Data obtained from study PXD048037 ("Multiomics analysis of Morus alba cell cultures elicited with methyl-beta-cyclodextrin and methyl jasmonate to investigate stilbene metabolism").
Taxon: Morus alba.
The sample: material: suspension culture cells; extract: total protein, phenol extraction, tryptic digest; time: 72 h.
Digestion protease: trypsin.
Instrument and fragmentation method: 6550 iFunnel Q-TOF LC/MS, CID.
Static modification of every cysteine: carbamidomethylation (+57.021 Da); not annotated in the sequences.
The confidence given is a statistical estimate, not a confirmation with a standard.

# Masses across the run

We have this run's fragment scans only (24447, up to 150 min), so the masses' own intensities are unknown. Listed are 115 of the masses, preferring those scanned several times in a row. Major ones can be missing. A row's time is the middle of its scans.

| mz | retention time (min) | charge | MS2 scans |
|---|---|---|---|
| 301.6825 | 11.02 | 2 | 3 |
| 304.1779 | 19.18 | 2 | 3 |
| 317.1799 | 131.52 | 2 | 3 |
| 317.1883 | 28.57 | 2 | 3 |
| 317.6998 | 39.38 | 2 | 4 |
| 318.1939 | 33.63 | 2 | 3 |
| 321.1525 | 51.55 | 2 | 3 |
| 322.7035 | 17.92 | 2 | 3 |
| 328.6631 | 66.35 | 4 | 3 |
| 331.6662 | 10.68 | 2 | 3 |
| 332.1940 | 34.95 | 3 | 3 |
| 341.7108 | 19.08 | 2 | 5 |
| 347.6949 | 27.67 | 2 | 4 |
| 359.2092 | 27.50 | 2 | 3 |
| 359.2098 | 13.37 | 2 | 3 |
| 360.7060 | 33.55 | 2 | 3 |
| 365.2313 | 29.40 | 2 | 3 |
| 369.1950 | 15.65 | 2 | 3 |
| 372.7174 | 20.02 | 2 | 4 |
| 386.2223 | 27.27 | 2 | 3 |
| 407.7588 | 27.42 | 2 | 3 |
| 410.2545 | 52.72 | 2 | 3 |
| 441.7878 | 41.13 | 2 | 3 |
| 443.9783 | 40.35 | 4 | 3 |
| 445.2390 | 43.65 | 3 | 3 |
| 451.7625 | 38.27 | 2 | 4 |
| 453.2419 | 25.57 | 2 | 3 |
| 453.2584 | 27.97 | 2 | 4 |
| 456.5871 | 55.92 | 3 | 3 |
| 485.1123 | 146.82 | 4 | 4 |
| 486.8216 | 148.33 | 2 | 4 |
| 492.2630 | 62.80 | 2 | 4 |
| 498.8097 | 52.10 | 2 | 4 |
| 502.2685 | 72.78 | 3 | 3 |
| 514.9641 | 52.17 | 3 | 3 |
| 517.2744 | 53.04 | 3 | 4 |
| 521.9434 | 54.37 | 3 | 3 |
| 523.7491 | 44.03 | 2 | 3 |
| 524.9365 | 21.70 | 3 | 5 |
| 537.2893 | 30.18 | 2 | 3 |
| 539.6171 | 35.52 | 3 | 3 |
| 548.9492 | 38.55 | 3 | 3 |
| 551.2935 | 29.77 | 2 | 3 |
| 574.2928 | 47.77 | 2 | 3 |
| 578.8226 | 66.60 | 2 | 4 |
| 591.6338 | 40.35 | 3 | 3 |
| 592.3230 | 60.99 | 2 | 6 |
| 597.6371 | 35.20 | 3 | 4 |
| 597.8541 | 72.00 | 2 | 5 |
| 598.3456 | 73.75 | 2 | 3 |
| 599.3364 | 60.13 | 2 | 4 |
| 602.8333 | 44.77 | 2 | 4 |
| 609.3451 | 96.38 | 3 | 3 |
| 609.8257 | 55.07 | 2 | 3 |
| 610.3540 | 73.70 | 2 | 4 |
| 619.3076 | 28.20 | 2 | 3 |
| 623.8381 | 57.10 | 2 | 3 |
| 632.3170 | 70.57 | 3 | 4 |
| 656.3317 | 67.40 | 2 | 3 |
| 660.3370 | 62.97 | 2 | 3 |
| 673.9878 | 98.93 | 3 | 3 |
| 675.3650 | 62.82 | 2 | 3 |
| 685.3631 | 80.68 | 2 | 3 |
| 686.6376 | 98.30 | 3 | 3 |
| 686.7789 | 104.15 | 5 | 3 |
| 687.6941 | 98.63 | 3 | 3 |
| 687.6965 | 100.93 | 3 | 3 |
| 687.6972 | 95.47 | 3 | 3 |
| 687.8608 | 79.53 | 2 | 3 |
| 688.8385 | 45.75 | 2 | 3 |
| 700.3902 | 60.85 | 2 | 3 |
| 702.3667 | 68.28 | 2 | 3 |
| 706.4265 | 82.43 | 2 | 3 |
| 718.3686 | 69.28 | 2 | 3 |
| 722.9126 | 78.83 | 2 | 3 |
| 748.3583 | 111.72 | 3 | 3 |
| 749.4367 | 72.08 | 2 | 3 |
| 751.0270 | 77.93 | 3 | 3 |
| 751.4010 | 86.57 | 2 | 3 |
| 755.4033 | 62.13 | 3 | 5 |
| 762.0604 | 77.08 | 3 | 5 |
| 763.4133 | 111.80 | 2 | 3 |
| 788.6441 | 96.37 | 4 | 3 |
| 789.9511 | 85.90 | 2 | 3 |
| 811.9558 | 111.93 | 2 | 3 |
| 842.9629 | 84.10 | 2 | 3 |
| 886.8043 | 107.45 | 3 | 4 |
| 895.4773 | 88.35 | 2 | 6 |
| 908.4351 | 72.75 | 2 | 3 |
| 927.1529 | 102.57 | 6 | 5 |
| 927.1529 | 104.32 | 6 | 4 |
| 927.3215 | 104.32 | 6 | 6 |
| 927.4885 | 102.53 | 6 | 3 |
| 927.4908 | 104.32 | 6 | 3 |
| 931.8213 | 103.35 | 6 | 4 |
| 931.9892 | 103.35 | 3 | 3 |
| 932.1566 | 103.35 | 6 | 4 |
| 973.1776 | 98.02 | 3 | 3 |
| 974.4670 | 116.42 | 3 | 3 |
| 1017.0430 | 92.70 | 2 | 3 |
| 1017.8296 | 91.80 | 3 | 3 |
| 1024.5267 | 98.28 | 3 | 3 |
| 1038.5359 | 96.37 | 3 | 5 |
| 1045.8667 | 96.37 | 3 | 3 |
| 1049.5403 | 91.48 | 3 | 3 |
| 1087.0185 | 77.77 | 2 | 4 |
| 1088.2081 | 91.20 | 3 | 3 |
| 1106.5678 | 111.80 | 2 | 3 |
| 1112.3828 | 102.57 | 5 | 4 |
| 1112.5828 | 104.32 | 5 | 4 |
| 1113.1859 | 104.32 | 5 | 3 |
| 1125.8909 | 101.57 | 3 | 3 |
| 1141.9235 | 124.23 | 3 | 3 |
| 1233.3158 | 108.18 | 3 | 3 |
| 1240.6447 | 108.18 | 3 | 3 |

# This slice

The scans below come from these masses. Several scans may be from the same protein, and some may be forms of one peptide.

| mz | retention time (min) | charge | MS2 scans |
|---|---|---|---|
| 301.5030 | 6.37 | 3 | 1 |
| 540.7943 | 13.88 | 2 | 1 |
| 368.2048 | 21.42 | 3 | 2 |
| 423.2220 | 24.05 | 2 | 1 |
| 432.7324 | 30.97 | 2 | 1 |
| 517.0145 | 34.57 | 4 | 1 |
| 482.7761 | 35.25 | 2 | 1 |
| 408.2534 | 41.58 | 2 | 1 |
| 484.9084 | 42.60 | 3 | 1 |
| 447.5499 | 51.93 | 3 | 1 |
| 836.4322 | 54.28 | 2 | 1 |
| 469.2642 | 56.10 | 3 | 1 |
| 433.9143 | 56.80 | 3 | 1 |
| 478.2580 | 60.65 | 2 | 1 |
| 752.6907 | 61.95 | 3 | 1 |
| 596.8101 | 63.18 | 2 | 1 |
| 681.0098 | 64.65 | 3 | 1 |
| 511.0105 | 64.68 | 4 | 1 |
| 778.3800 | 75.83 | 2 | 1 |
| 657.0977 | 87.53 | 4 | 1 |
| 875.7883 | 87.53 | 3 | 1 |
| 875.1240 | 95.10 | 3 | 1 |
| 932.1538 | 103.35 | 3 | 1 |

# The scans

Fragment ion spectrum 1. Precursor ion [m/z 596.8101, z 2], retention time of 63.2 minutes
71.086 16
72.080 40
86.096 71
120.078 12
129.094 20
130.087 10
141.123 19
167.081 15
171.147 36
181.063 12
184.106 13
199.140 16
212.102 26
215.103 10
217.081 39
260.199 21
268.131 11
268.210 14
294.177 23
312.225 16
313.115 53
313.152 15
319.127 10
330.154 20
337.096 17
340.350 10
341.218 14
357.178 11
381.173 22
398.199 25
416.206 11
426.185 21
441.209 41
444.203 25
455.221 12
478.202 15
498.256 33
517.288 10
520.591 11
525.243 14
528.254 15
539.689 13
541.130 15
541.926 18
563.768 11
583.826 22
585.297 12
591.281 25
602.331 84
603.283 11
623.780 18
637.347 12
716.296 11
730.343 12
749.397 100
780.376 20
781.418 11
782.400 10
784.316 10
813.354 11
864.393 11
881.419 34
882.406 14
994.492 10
Likeliest peptide: ESNIFPNMLK [fairly confident]
Protein: Acetolactate synthase (L484_001099, W9R5V6, Morus notabilis)
Annotation: 749.397 y6, 602.331 y5, 86.096 immonium L/I, 313.115 b3-H2O, 217.081 b2, 591.281 b5, 444.203 b4, 260.199 y2, 585.297 y5-NH3, 120.078 immonium F, 130.087 y1-NH3

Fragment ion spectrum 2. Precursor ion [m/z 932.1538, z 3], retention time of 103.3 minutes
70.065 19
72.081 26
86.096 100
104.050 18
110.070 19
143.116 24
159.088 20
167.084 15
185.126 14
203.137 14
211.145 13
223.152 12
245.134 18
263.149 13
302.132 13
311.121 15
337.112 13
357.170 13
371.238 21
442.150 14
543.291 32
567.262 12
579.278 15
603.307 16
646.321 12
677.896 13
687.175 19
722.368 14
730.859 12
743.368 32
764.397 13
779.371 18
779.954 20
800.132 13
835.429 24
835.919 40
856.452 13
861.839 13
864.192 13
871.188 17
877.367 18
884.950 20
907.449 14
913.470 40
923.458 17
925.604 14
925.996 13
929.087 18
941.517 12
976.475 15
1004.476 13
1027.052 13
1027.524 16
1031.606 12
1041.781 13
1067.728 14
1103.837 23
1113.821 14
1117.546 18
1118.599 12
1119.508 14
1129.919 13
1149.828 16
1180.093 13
Likeliest peptide: IAGIGLIHPYFWGEDLVGLEAGDPVR [fairly confident]
Protein: Putative carboxylesterase 2 (L484_003376, W9QXL6, Morus notabilis)
Annotation: 86.096 immonium L/I, 913.470 y9, 543.291 y5, 743.368 y7, 72.081 immonium V, 835.429 b15^2+, 371.238 y3, 70.065 immonium P, 110.070 immonium H, 185.126 b2, 856.452 y8, 941.517 b17^2+

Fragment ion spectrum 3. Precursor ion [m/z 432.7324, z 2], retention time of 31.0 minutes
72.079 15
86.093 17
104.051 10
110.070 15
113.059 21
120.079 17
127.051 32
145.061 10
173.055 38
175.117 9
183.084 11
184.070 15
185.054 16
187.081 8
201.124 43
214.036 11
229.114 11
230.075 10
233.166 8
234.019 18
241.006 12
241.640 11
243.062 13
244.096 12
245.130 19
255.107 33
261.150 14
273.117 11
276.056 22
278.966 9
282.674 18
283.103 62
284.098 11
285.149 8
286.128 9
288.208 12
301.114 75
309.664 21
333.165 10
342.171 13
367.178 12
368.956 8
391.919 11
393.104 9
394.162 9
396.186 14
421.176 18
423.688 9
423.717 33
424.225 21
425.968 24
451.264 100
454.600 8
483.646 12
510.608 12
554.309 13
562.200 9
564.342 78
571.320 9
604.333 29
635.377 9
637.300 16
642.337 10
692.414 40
Likeliest peptide: GDGAIYLR [confident]
Protein: 3'(2'),5'-bisphosphate nucleotidase (L484_020691, W9QUB9, Morus notabilis)
Annotation: 451.264 y3, 564.342 y4, 301.114 b4, 283.103 b4-H2O, 692.414 y6, 173.055 b2, 423.717 precursor-H2O^2+, 424.225 precursor-NH3^2+, 282.674 y4^2+, 86.093 immonium L/I, 396.186 b5-H2O, 288.208 y2, 273.117 a4, 230.075 b3, 145.061 a2, 175.117 y1, 635.377 y5

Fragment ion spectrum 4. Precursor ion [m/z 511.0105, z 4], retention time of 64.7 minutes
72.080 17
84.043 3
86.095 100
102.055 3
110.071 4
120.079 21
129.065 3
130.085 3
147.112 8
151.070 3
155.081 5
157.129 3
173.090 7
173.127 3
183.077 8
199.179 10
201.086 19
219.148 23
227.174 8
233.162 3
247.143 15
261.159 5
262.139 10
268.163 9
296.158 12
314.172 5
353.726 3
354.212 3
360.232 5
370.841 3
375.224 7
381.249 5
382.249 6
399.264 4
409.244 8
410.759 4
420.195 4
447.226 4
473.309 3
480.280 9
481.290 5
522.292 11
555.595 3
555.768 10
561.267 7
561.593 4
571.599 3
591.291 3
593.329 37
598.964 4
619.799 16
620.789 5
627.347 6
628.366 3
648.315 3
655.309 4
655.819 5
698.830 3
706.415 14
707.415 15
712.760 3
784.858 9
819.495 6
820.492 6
Likeliest peptide: VFLLGDSAGASIAHHMVCR [confident]
Protein: Putative carboxylesterase 2 (L484_003376, W9QXL6, Morus notabilis)
Annotation: 86.095 immonium L/I, 219.148 a2, 120.079 immonium F, 72.080 immonium V, 619.799 y11^2+, 247.143 b2, 555.768 y9^2+, 199.179 internal LL-CO, 784.858 y15^2+, 227.174 internal LL, 561.267 y16^3+, 627.347 b6-H2O, 360.232 b3, 261.159 internal FL, 420.195 y6^2+, 110.071 immonium H, 598.964 y17^3+, 655.309 y12^2+, 233.162 internal FL-CO, 698.830 y13^2+, 129.065 internal AG, 591.291 y10^2+, 370.841 y9^3+, 473.309 b4

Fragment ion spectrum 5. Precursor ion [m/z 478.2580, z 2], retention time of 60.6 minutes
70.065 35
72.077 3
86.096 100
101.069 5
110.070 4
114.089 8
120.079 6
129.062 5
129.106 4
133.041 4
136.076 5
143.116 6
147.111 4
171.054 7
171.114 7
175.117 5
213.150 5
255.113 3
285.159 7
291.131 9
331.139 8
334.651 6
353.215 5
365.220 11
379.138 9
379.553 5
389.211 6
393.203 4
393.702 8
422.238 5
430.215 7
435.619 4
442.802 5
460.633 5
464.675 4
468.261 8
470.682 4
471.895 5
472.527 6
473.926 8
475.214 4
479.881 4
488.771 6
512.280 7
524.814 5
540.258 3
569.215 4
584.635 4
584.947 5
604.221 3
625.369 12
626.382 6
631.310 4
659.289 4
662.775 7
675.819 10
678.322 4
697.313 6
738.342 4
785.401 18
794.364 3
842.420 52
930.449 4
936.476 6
Likeliest peptide: IGCLFFAK [confident]
Protein: 3'(2'),5'-bisphosphate nucleotidase (L484_020691, W9QUB9, Morus notabilis)
Annotation: 86.096 immonium L/I, 842.420 y7, 785.401 y6, 625.369 y5, 365.220 y3, 331.139 b3, 171.114 b2, 512.280 y4, 143.116 a2, 120.079 immonium F, 393.203 y6^2+, 133.041 immonium C(cam), 147.111 y1

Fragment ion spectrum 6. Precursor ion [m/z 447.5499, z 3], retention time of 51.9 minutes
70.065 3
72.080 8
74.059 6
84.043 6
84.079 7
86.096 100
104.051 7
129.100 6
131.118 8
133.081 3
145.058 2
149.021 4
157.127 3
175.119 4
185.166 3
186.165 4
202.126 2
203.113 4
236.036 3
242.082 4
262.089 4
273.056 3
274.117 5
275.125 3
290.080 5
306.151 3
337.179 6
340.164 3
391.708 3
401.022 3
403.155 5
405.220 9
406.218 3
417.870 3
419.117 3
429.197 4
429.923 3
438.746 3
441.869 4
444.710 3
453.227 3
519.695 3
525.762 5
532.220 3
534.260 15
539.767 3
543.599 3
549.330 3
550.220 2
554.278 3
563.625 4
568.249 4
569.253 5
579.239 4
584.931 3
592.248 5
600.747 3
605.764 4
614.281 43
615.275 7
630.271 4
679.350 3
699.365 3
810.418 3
Likeliest peptide: ICEELKDFMR [confident]
Protein: dihydropyrimidine dehydrogenase (NADP(+)) (L484_019329, W9RAZ6, Morus notabilis)
Annotation: 86.096 immonium L/I, 614.281 y9^2+, 534.260 y8^2+, 405.220 y6^2+, 104.051 immonium M, 84.043 immonium E-H2O, 274.117 b2, 290.080 internal CE, 175.119 y1, 441.869 precursor-NH3^3+, 568.249 y4, 605.764 y9-NH3^2+, 444.710 b7^2+, 340.164 y5-NH3^2+, 453.227 y3

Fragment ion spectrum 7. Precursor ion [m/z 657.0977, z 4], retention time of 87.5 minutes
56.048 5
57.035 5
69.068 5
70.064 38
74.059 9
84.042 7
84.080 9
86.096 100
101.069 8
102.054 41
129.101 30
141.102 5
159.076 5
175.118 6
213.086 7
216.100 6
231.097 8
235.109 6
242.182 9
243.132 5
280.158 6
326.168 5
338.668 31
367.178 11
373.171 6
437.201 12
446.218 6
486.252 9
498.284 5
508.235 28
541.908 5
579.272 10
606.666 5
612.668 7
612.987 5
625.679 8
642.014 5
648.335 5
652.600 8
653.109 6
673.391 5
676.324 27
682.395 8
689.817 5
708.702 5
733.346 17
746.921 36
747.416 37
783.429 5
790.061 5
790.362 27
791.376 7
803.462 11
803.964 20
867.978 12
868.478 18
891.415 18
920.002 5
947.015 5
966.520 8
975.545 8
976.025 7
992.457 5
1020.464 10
Likeliest peptide: IKEDPSLKPILEEIETGGPAAMMR [confident]
Protein: Ankyrin repeat domain-containing protein 2 (L484_013768, W9QLS3, Morus notabilis)
Annotation: 86.096 immonium L/I, 102.054 immonium E, 70.064 immonium P, 747.416 b13^2+ 13C, 746.921 b13^2+, 338.668 y6^2+, 508.235 y4, 790.362 y8, 676.324 y6, 803.964 b14^2+ 13C, 868.478 b15^2+ 13C, 891.415 y9, 733.346 y7, 867.978 b15^2+, 437.201 y3, 803.462 b14^2+, 367.178 y7^2+, 1020.464 y10, 579.272 y5, 74.059 immonium T, 486.252 b4, 84.080 immonium K-NH3, 242.182 b2, 652.600 precursor-H2O^4+, 682.395 b12^2+, 231.097 internal ET, 966.520 b18-H2O^2+, 213.086 internal DP, 612.668 b16^3+, 175.118 y1, 216.100 internal TGG, 446.218 y9^2+, 373.171 internal KED, 159.076 internal TG, 498.284 b13^3+, 783.429 b7, 243.132 internal LE, 947.015 b17^2+, 673.391 b12-H2O^2+

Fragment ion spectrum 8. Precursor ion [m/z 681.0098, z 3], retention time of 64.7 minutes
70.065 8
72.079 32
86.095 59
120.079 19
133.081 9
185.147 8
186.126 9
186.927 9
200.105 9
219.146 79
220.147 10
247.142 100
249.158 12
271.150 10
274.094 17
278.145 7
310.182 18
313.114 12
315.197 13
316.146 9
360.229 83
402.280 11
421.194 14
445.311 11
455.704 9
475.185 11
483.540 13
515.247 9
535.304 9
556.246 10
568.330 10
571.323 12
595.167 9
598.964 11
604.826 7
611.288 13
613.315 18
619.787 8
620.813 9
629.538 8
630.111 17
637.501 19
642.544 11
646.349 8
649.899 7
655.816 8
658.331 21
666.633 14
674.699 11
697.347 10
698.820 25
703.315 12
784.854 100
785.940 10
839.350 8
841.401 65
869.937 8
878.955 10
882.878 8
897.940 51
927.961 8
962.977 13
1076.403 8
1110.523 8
The same neutral mass as scan 4, in a different charge state and at about the same time. Shared peaks include scan 4's b2, b3, y11^2+, y13^2+ and y15^2+.
Likeliest peptide: VFLLGDSAGASIAHHMVCR [fairly confident]
Protein: Putative carboxylesterase 2 (L484_003376, W9QXL6, Morus notabilis)
Annotation: 247.142 b2, 784.854 y15^2+, 360.229 b3, 219.146 a2, 841.401 y16^2+, 86.095 immonium L/I, 897.940 y17^2+, 72.079 immonium V, 698.820 y13^2+, 120.079 immonium F, 962.977 y18-NH3^2+, 611.288 y11-NH3^2+, 455.704 y7^2+, 1110.523 y9, 619.787 y11^2+

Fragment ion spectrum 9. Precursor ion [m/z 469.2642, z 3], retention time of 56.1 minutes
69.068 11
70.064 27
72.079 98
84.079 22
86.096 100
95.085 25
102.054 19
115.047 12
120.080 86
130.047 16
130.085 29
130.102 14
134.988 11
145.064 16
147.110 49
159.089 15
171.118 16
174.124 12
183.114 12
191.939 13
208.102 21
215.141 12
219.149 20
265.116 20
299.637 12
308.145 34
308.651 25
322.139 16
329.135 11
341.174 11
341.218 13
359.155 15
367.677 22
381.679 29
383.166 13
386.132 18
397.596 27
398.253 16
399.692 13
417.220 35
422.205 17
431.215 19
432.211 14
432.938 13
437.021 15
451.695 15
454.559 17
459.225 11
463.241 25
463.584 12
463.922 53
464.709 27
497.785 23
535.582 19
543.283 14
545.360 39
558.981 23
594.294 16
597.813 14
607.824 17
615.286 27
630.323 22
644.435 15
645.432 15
Likeliest peptide: KFHSDFVTAIIK [fairly confident]
Protein: Peroxidase (L484_002213, W9QCN8, Morus notabilis)
Annotation: 86.096 immonium L/I, 72.079 immonium V, 120.080 immonium F, 147.110 y1, 545.360 y5, 308.145 b5^2+, 381.679 b6^2+, 130.085 y1-NH3, 615.286 b5, 84.079 immonium K-NH3, 431.215 b7^2+, 422.205 b7-H2O^2+, 644.435 y6, 463.584 precursor-NH3^3+, 299.637 b5-NH3^2+

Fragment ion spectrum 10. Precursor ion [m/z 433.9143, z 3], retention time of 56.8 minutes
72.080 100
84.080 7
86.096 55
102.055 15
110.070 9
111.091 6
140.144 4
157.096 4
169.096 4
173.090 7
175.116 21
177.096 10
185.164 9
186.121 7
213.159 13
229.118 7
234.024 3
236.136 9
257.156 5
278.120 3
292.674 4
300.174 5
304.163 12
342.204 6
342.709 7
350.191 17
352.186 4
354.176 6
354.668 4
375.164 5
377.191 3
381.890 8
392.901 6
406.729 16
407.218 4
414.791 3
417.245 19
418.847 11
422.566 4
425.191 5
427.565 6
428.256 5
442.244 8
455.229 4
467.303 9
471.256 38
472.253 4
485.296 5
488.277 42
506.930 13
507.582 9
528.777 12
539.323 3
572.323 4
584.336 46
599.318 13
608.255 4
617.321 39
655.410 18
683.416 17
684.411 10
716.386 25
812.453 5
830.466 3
Likeliest peptide: KGADVLVEALER [confident]
Protein: Acetolactate synthase (L484_001099, W9R5V6, Morus notabilis)
Annotation: 72.080 immonium V, 86.096 immonium L/I, 584.336 b6, 488.277 y4, 617.321 y5, 471.256 b5, 716.386 y6, 175.116 y1, 417.245 y3, 655.410 a7, 350.191 y6-NH3^2+, 683.416 b7, 406.729 b8^2+, 102.055 immonium E, 599.318 y5-H2O, 213.159 internal VL, 304.163 y2, 185.164 internal VL-CO, 236.136 b5^2+, 442.244 b9^2+, 186.121 b2, 229.118 internal VE, 84.080 immonium K-NH3, 342.204 b7^2+, 354.176 b4-H2O, 812.453 b8, 257.156 b3, 292.674 b6^2+, 169.096 b2-NH3

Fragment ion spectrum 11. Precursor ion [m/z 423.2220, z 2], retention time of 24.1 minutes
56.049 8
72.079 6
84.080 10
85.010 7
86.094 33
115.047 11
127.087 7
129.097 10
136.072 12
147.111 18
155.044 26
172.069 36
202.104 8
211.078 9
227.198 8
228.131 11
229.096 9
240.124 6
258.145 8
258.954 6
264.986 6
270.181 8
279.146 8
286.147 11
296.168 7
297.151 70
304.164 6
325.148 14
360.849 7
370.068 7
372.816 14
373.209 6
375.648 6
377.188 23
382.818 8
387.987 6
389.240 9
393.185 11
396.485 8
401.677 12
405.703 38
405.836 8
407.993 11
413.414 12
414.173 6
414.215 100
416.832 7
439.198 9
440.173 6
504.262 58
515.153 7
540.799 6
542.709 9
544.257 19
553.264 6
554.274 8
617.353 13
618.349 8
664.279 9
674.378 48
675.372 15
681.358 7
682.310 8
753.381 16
Likeliest peptide: GNGLDLEK [confident]
Protein: CS domain-containing protein (L484_006823, W9RP37, Morus notabilis)
Annotation: 414.215 precursor-H2O^2+, 504.262 y4, 674.378 y6, 172.069 b2, 86.094 immonium L/I, 155.044 b2-NH3, 147.111 y1, 325.148 b4-NH3, 617.353 y5, 84.080 immonium K-NH3, 229.096 b3, 389.240 y3, 439.198 b5-H2O, 682.310 b7-NH3, 258.145 y2-H2O, 440.173 b5-NH3, 553.264 b6-NH3

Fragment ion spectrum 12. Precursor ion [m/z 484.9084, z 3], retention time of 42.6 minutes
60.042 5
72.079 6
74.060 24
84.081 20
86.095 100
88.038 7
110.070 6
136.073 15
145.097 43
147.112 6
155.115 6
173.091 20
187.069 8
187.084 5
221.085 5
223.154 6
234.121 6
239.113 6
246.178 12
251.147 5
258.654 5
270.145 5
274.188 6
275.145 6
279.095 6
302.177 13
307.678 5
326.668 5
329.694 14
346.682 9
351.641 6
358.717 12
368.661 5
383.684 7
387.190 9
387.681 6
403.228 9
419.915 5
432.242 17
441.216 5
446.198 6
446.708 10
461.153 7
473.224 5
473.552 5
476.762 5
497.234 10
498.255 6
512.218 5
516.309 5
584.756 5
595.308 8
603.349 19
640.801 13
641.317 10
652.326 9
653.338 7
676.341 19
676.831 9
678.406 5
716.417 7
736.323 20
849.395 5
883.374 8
Likeliest peptide: TALHFACGYGEVK [fairly confident]
Protein: Ankyrin repeat domain-containing protein 2 (L484_013768, W9QLS3, Morus notabilis)
Annotation: 86.095 immonium L/I, 145.097 a2, 74.060 y1^2+, 173.091 b2, 84.081 immonium K-NH3, 432.242 y4, 136.073 immonium Y, 640.801 y11^2+, 246.178 y2, 652.326 y6, 187.069 internal GE, 595.308 y5, 72.079 immonium V, 147.112 y1, 110.070 immonium H, 223.154 internal LH-CO, 251.147 internal LH, 326.668 y6^2+

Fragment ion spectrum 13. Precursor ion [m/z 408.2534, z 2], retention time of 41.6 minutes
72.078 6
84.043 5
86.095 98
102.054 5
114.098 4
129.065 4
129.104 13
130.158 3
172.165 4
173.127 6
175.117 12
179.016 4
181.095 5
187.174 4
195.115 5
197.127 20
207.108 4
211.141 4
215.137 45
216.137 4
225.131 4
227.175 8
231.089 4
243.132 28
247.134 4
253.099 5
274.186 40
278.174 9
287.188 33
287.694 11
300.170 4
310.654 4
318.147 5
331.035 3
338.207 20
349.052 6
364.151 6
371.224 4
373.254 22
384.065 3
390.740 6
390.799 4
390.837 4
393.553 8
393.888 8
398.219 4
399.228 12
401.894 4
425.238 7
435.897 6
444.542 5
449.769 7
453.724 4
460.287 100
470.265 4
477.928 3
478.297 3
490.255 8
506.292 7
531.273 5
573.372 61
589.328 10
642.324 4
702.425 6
Likeliest peptide: EILSVVR [fairly confident]
Protein: CS domain-containing protein (L484_006823, W9RP37, Morus notabilis)
Annotation: 460.287 y4, 86.095 immonium L/I, 573.372 y5, 215.137 a2, 274.186 y2, 287.188 y5^2+, 243.132 b2, 373.254 y3, 338.207 b3-H2O, 175.117 y1, 227.175 internal IL, 425.238 b4-H2O, 72.078 immonium V, 102.054 a1, 84.043 immonium E-H2O

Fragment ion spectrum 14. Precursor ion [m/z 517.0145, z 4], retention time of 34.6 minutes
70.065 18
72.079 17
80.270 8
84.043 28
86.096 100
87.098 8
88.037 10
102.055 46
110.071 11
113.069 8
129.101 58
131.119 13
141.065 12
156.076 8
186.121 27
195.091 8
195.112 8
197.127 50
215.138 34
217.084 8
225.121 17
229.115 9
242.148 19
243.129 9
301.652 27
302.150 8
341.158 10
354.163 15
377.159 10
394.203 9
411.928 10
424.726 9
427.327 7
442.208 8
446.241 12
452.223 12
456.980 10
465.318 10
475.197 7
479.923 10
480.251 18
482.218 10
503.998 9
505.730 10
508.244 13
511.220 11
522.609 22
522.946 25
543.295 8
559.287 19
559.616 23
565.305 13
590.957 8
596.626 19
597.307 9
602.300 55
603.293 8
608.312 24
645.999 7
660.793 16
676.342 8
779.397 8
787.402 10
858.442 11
Likeliest peptide: ELEQQTHEVLAGKPPTCK [confident]
Protein: aspartate-semialdehyde dehydrogenase (L484_005522, W9R0S2, Morus notabilis)
Annotation: 86.096 immonium L/I, 129.101 y1-H2O, 602.300 y5, 102.055 a1, 215.138 a2, 84.043 immonium E-H2O, 301.652 y5^2+, 522.946 y14^3+ 13C, 608.312 y16^3+, 522.609 y14^3+, 242.148 internal LAG, 70.065 immonium P, 72.079 immonium V, 225.121 b2-H2O, 354.163 b3-H2O, 565.305 y15^3+, 446.241 y12^3+, 858.442 y8, 110.071 immonium H, 787.402 y7, 479.923 y13^3+, 482.218 b4-H2O, 394.203 y7^2+, 243.129 b2, 87.098 immonium L/I 13C, 195.112 internal PP, 645.999 y17^3+

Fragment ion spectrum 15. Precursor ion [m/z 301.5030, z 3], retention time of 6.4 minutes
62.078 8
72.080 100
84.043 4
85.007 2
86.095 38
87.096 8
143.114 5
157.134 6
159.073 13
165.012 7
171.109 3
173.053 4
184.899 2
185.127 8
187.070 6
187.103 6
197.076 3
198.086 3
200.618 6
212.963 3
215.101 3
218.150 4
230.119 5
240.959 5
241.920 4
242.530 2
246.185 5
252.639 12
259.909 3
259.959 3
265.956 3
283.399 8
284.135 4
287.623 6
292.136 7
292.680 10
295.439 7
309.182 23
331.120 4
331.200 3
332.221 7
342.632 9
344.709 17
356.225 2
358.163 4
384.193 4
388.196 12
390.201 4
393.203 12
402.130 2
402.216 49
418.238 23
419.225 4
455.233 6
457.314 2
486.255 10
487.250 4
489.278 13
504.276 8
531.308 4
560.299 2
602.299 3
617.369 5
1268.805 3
Likeliest peptide: VDALDKNK [fairly confident]
Protein: Ankyrin repeat domain-containing protein 2 (L484_013768, W9QLS3, Morus notabilis)
Annotation: 72.080 immonium V, 402.216 y7^2+, 86.095 immonium L/I, 309.182 y5^2+, 344.709 y6^2+, 252.639 y4^2+, 185.127 internal AL, 504.276 y4, 157.134 internal AL-CO, 187.070 internal DA, 617.369 y5, 487.250 y4-NH3, 215.101 b2

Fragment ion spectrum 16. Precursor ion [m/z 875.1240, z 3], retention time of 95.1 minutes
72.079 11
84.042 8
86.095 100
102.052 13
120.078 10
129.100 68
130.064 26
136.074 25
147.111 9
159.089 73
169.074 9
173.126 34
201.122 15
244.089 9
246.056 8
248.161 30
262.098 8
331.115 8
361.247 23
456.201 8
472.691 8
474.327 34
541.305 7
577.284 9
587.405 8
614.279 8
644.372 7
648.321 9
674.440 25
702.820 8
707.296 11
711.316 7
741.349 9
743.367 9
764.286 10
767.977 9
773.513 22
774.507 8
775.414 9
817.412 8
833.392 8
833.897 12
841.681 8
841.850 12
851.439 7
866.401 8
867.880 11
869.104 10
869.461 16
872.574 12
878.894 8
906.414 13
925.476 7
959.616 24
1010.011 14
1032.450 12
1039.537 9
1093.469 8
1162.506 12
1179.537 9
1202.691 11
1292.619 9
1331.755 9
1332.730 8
Likeliest peptide: SIKPDDSYWSIEDQSVVSILLTK [confident]
Protein: CS domain-containing protein (L484_006823, W9RP37, Morus notabilis)
Annotation: 86.095 immonium L/I, 159.089 immonium W, 474.327 y4, 173.126 a2, 248.161 y2, 136.074 immonium Y, 674.440 y6, 959.616 y9, 361.247 y3, 773.513 y7, 869.461 precursor-NH3^3+, 201.122 b2, 906.414 b8, 872.574 y8, 1162.506 b10-NH3, 1202.691 y11, 867.880 b15-NH3^2+, 72.079 immonium V, 869.104 precursor-H2O^3+, 764.286 internal PDDSYW, 147.111 y1, 1179.537 b10, 1292.619 b11, 743.367 b7, 1331.755 y12, 702.820 b12-NH3^2+, 587.405 y5, 541.305 b5

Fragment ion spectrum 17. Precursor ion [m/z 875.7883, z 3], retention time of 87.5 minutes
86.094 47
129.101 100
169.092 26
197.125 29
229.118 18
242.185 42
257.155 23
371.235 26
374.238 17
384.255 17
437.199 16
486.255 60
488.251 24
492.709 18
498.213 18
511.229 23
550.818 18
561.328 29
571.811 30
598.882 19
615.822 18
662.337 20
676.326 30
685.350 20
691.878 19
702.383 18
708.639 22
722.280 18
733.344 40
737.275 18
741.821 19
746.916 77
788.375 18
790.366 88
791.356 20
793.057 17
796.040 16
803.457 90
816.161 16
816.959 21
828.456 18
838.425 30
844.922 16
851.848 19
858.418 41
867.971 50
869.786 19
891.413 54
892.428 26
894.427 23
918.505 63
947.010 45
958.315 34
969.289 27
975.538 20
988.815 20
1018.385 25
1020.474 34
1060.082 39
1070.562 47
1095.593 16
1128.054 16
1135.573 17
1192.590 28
The same neutral mass as scan 7, at another charge and at about the same time. Shared peaks include that scan's b15^2+, b17^2+, y3, y6, y7, y8, y9 and y10.
Likeliest peptide: IKEDPSLKPILEEIETGGPAAMMR [fairly confident]
Protein: Ankyrin repeat domain-containing protein 2 (L484_013768, W9QLS3, Morus notabilis)
Annotation: 803.457 b14^2+, 790.366 y8, 746.916 b13^2+, 918.505 b16^2+, 486.255 b4, 891.413 y9, 867.971 b15^2+, 86.094 immonium L/I, 1070.562 y20^2+, 947.010 b17^2+, 242.185 b2, 733.344 y7, 1020.474 y10, 676.326 y6, 561.328 b10^2+, 1192.590 y22^2+, 371.235 b3, 975.538 b18^2+, 869.786 precursor-H2O^3+, 437.199 y3, 1128.054 y21^2+

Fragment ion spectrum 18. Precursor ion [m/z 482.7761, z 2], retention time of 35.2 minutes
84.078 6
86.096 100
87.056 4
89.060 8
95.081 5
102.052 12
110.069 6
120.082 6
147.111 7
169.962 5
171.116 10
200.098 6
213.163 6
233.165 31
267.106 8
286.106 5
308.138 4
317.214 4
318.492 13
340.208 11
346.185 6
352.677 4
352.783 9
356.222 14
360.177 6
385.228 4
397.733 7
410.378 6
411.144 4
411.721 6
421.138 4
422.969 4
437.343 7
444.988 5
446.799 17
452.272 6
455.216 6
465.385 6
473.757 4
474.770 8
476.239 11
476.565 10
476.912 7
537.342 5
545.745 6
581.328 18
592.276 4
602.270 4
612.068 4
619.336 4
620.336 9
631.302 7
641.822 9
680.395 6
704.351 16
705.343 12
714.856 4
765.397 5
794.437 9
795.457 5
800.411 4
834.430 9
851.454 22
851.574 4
Likeliest peptide: IGYVNTGLK [fairly confident]
Protein: RING-type E3 ubiquitin transferase (L484_013266, W9ST41, Morus notabilis)
Annotation: 86.096 immonium L/I, 851.454 y8, 705.343 b7, 171.116 b2, 794.437 y7, 834.430 y8-NH3, 147.111 y1, 631.302 b6-NH3, 84.078 immonium K-NH3, 317.214 y3, 800.411 b8-H2O, 473.757 precursor-H2O^2+

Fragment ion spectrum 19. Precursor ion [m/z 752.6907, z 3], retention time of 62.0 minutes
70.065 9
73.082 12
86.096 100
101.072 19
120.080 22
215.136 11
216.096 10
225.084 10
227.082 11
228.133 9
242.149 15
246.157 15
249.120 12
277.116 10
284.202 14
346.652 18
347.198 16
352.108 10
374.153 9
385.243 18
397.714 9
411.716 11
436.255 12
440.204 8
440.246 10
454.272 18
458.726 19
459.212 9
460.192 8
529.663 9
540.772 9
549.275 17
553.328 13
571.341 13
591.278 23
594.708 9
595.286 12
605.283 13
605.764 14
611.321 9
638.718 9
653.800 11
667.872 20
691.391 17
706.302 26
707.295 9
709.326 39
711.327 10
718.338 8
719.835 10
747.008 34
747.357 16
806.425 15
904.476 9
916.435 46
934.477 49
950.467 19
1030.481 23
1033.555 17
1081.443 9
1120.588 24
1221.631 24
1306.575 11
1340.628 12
Likeliest peptide: AHAESVNLQFENPLDEDTAR [confident]
Protein: aspartate-semialdehyde dehydrogenase (L484_005522, W9R0S2, Morus notabilis)
Annotation: 86.096 immonium L/I, 916.435 y8, 709.326 b7, 747.008 precursor-NH3^3+, 706.302 y6, 1030.481 y9, 591.278 y5, 120.080 immonium F, 950.467 b9, 101.072 immonium Q, 458.726 y8^2+, 346.652 b7-NH3^2+, 549.275 b10^2+, 347.198 y3, 246.157 y2, 242.149 internal LQ, 605.283 b11-NH3^2+, 595.286 b6, 1340.628 b12, 1306.575 y11, 411.716 b8^2+, 653.800 y11^2+, 228.133 internal NL, 70.065 immonium P
Probable second peptide in the scan: GLITSVQDTASSVVK (2+), giving 385.243 b4, 806.425 y8, 1033.555 y10, 1120.588 y11, 1221.631 y12

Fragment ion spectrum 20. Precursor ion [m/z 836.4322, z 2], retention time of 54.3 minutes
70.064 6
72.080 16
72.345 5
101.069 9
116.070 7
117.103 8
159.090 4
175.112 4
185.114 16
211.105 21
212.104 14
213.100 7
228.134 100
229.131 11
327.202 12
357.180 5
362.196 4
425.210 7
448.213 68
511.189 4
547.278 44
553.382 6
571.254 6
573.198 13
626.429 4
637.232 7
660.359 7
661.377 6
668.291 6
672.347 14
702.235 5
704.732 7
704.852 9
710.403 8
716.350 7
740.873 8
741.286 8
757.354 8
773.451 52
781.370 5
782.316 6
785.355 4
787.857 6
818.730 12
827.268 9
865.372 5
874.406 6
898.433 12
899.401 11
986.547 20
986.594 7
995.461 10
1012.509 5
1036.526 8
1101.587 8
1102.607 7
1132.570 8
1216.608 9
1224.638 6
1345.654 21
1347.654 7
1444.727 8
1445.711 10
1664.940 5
Likeliest peptide: VQVEDDNVLLVSGER [confident]
Protein: SHSP domain-containing protein (L484_003777, W9QZZ7, Morus notabilis)
Annotation: 228.134 b2, 448.213 y4, 773.451 y7, 547.278 y5, 211.105 b2-NH3, 1345.654 y12, 986.547 y9, 72.080 immonium V, 327.202 b3, 899.401 b8, 995.461 b9-NH3, 1216.608 y11, 1444.727 y13, 1101.587 y10, 660.359 y6, 1224.638 b11, 668.291 b6-H2O, 1012.509 b9

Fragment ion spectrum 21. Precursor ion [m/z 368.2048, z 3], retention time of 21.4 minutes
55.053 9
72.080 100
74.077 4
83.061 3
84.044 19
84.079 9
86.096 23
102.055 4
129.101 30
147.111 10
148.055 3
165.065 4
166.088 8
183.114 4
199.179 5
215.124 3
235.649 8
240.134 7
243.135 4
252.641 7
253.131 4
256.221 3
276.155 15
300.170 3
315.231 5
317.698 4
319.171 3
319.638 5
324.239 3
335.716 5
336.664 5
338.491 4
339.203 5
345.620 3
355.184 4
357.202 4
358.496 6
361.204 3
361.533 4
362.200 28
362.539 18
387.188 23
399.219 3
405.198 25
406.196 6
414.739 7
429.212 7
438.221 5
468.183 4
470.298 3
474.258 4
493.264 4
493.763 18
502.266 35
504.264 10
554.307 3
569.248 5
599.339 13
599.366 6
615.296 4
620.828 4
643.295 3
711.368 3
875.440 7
Likeliest peptide: VKIEEVEEK [confident]
Protein: CS domain-containing protein (L484_006823, W9RP37, Morus notabilis)
Annotation: 72.080 immonium V, 502.266 y8^2+, 129.101 y1-H2O, 362.200 precursor-H2O^3+, 405.198 y3, 387.188 y3-H2O, 86.096 immonium L/I, 84.044 immonium E-H2O, 493.763 y8-NH3^2+, 276.155 y2, 599.339 b5, 147.111 y1, 504.264 y4, 84.079 immonium K-NH3, 235.649 b4^2+, 252.641 y4^2+, 875.440 y7, 429.212 y7-H2O^2+, 438.221 y7^2+, 243.135 internal IE, 615.296 y5-H2O, 102.055 immonium E, 493.264 y8-H2O^2+, 470.298 b4, 300.170 b5^2+

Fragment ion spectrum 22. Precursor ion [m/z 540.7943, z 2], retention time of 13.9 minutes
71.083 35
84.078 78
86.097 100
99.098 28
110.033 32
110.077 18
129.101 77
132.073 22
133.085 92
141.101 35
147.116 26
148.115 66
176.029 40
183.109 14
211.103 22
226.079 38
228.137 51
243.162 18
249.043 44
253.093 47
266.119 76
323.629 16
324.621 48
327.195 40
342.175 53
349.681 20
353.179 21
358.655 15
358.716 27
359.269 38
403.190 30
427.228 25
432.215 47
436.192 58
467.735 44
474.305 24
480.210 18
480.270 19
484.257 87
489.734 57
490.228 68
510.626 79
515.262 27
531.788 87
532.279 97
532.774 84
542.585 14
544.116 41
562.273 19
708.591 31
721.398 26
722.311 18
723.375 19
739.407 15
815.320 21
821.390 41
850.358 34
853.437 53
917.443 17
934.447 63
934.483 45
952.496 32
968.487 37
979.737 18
Likeliest peptide: LNNQHDVLK [confident]
Protein: Ankyrin repeat domain-containing protein 2 (L484_013768, W9QLS3, Morus notabilis)
Annotation: 86.097 immonium L/I, 532.279 precursor-NH3^2+, 484.257 y8^2+, 531.788 precursor-H2O^2+, 129.101 y1-H2O, 853.437 y7, 342.175 b3, 228.137 b2, 934.483 b8, 467.735 b8^2+, 821.390 b7, 359.269 y3, 721.398 y6-H2O, 427.228 y7^2+, 722.311 b6, 917.443 b8-NH3, 739.407 y6

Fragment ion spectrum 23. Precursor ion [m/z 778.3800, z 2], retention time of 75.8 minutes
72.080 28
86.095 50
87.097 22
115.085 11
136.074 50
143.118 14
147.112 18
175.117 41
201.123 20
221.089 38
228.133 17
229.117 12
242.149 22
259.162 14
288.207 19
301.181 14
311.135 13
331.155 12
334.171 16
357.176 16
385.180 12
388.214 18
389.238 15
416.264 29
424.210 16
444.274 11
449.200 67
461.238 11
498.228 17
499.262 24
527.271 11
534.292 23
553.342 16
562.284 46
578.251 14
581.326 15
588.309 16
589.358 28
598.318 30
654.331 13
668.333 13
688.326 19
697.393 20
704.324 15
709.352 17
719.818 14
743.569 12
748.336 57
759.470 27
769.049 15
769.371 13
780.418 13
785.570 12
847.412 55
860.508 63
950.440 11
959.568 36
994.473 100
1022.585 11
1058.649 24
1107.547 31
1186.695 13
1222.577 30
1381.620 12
Likeliest peptide: YGLDIFVCGDQIR [confident]
Protein: aspartate-semialdehyde dehydrogenase (L484_005522, W9R0S2, Morus notabilis)
Annotation: 994.473 y8, 449.200 b4, 748.336 y6, 847.412 y7, 86.095 immonium L/I, 136.074 immonium Y, 562.284 b5, 175.117 y1, 221.089 b2, 1107.547 y9, 1222.577 y10, 416.264 y3, 72.080 immonium V, 534.292 a5, 242.149 internal QI, 201.123 internal LD-CO, 688.326 y12-NH3^2+, 288.207 y2, 709.352 b6, 424.210 y7^2+, 588.309 y5, 357.176 internal DQI, 334.171 b3, 769.371 precursor-H2O^2+, 668.333 y11^2+, 1381.620 b12, 229.117 internal LD, 950.440 b8-H2O

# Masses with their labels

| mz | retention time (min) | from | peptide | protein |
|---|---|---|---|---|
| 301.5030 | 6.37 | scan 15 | VDALDKNK | Ankyrin repeat domain-containing protein 2 (W9QLS3) |
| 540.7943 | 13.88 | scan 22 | LNNQHDVLK | Ankyrin repeat domain-containing protein 2 (W9QLS3) |
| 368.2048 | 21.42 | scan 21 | VKIEEVEEK | CS domain-containing protein (W9RP37) |
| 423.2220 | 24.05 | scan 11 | GNGLDLEK | CS domain-containing protein (W9RP37) |
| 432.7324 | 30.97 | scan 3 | GDGAIYLR | 3'(2'),5'-bisphosphate nucleotidase (W9QUB9) |
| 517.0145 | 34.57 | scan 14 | ELEQQTHEVLAGKPPTCK | aspartate-semialdehyde dehydrogenase (W9R0S2) |
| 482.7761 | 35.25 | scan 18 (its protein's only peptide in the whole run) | IGYVNTGLK | RING-type E3 ubiquitin transferase (W9ST41) (rests on one peptide) |
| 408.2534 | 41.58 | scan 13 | EILSVVR | CS domain-containing protein (W9RP37) |
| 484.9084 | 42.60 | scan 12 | TALHFACGYGEVK | Ankyrin repeat domain-containing protein 2 (W9QLS3) |
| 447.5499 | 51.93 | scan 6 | ICEELKDFMR | dihydropyrimidine dehydrogenase (NADP(+)) (W9RAZ6) |
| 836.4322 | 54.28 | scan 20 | VQVEDDNVLLVSGER | SHSP domain-containing protein (W9QZZ7) |
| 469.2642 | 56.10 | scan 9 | KFHSDFVTAIIK | Peroxidase (W9QCN8) |
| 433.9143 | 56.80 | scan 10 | KGADVLVEALER | Acetolactate synthase (W9R5V6) |
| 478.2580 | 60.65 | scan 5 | IGCLFFAK | 3'(2'),5'-bisphosphate nucleotidase (W9QUB9) |
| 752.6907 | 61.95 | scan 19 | AHAESVNLQFENPLDEDTAR | aspartate-semialdehyde dehydrogenase (W9R0S2) |
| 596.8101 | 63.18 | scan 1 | ESNIFPNMLK | Acetolactate synthase (W9R5V6) |
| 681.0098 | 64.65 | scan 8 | VFLLGDSAGASIAHHMVCR | Putative carboxylesterase 2 (W9QXL6) |
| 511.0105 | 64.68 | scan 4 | VFLLGDSAGASIAHHMVCR | Putative carboxylesterase 2 (W9QXL6) |
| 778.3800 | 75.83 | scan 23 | YGLDIFVCGDQIR | aspartate-semialdehyde dehydrogenase (W9R0S2) |
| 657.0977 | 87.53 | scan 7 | IKEDPSLKPILEEIETGGPAAMMR | Ankyrin repeat domain-containing protein 2 (W9QLS3) |
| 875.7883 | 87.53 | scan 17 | IKEDPSLKPILEEIETGGPAAMMR | Ankyrin repeat domain-containing protein 2 (W9QLS3) |
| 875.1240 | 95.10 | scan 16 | SIKPDDSYWSIEDQSVVSILLTK | CS domain-containing protein (W9RP37) |
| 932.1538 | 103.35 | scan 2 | IAGIGLIHPYFWGEDLVGLEAGDPVR | Putative carboxylesterase 2 (W9QXL6) |

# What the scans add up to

- Scans 1 and 10: 2 peptides of Acetolactate synthase (L484_001099, W9R5V6, Morus notabilis). These scans cover residues 93-104 and 590-599 of its 666 residues.
- Scans 2, 4 and 8: 2 peptides of Putative carboxylesterase 2 (L484_003376, W9QXL6, Morus notabilis). These scans cover residues 158-176 and 190-215 of its 323 residues.
- Scans 3 and 5: 2 peptides of 3'(2'),5'-bisphosphate nucleotidase (L484_020691, W9QUB9, Morus notabilis). These scans cover residues 194-201 and 274-281 of its 356 residues.
- Scans 7, 12, 15, 17 and 22: 4 peptides of Ankyrin repeat domain-containing protein 2 (L484_013768, W9QLS3, Morus notabilis). These scans cover residues 241-264, 341-353, 365-372 and 414-422 of its 430 residues.
- Scans 11, 13, 16 and 21: 4 peptides of CS domain-containing protein (L484_006823, W9RP37, Morus notabilis). These scans cover residues 64-70, 101-109, 145-152 and 204-226 of its 310 residues.
- Scans 14, 19 and 23: 3 peptides of aspartate-semialdehyde dehydrogenase (L484_005522, W9R0S2, Morus notabilis). These scans cover residues 210-227, 283-302 and 349-361 of its 376 residues.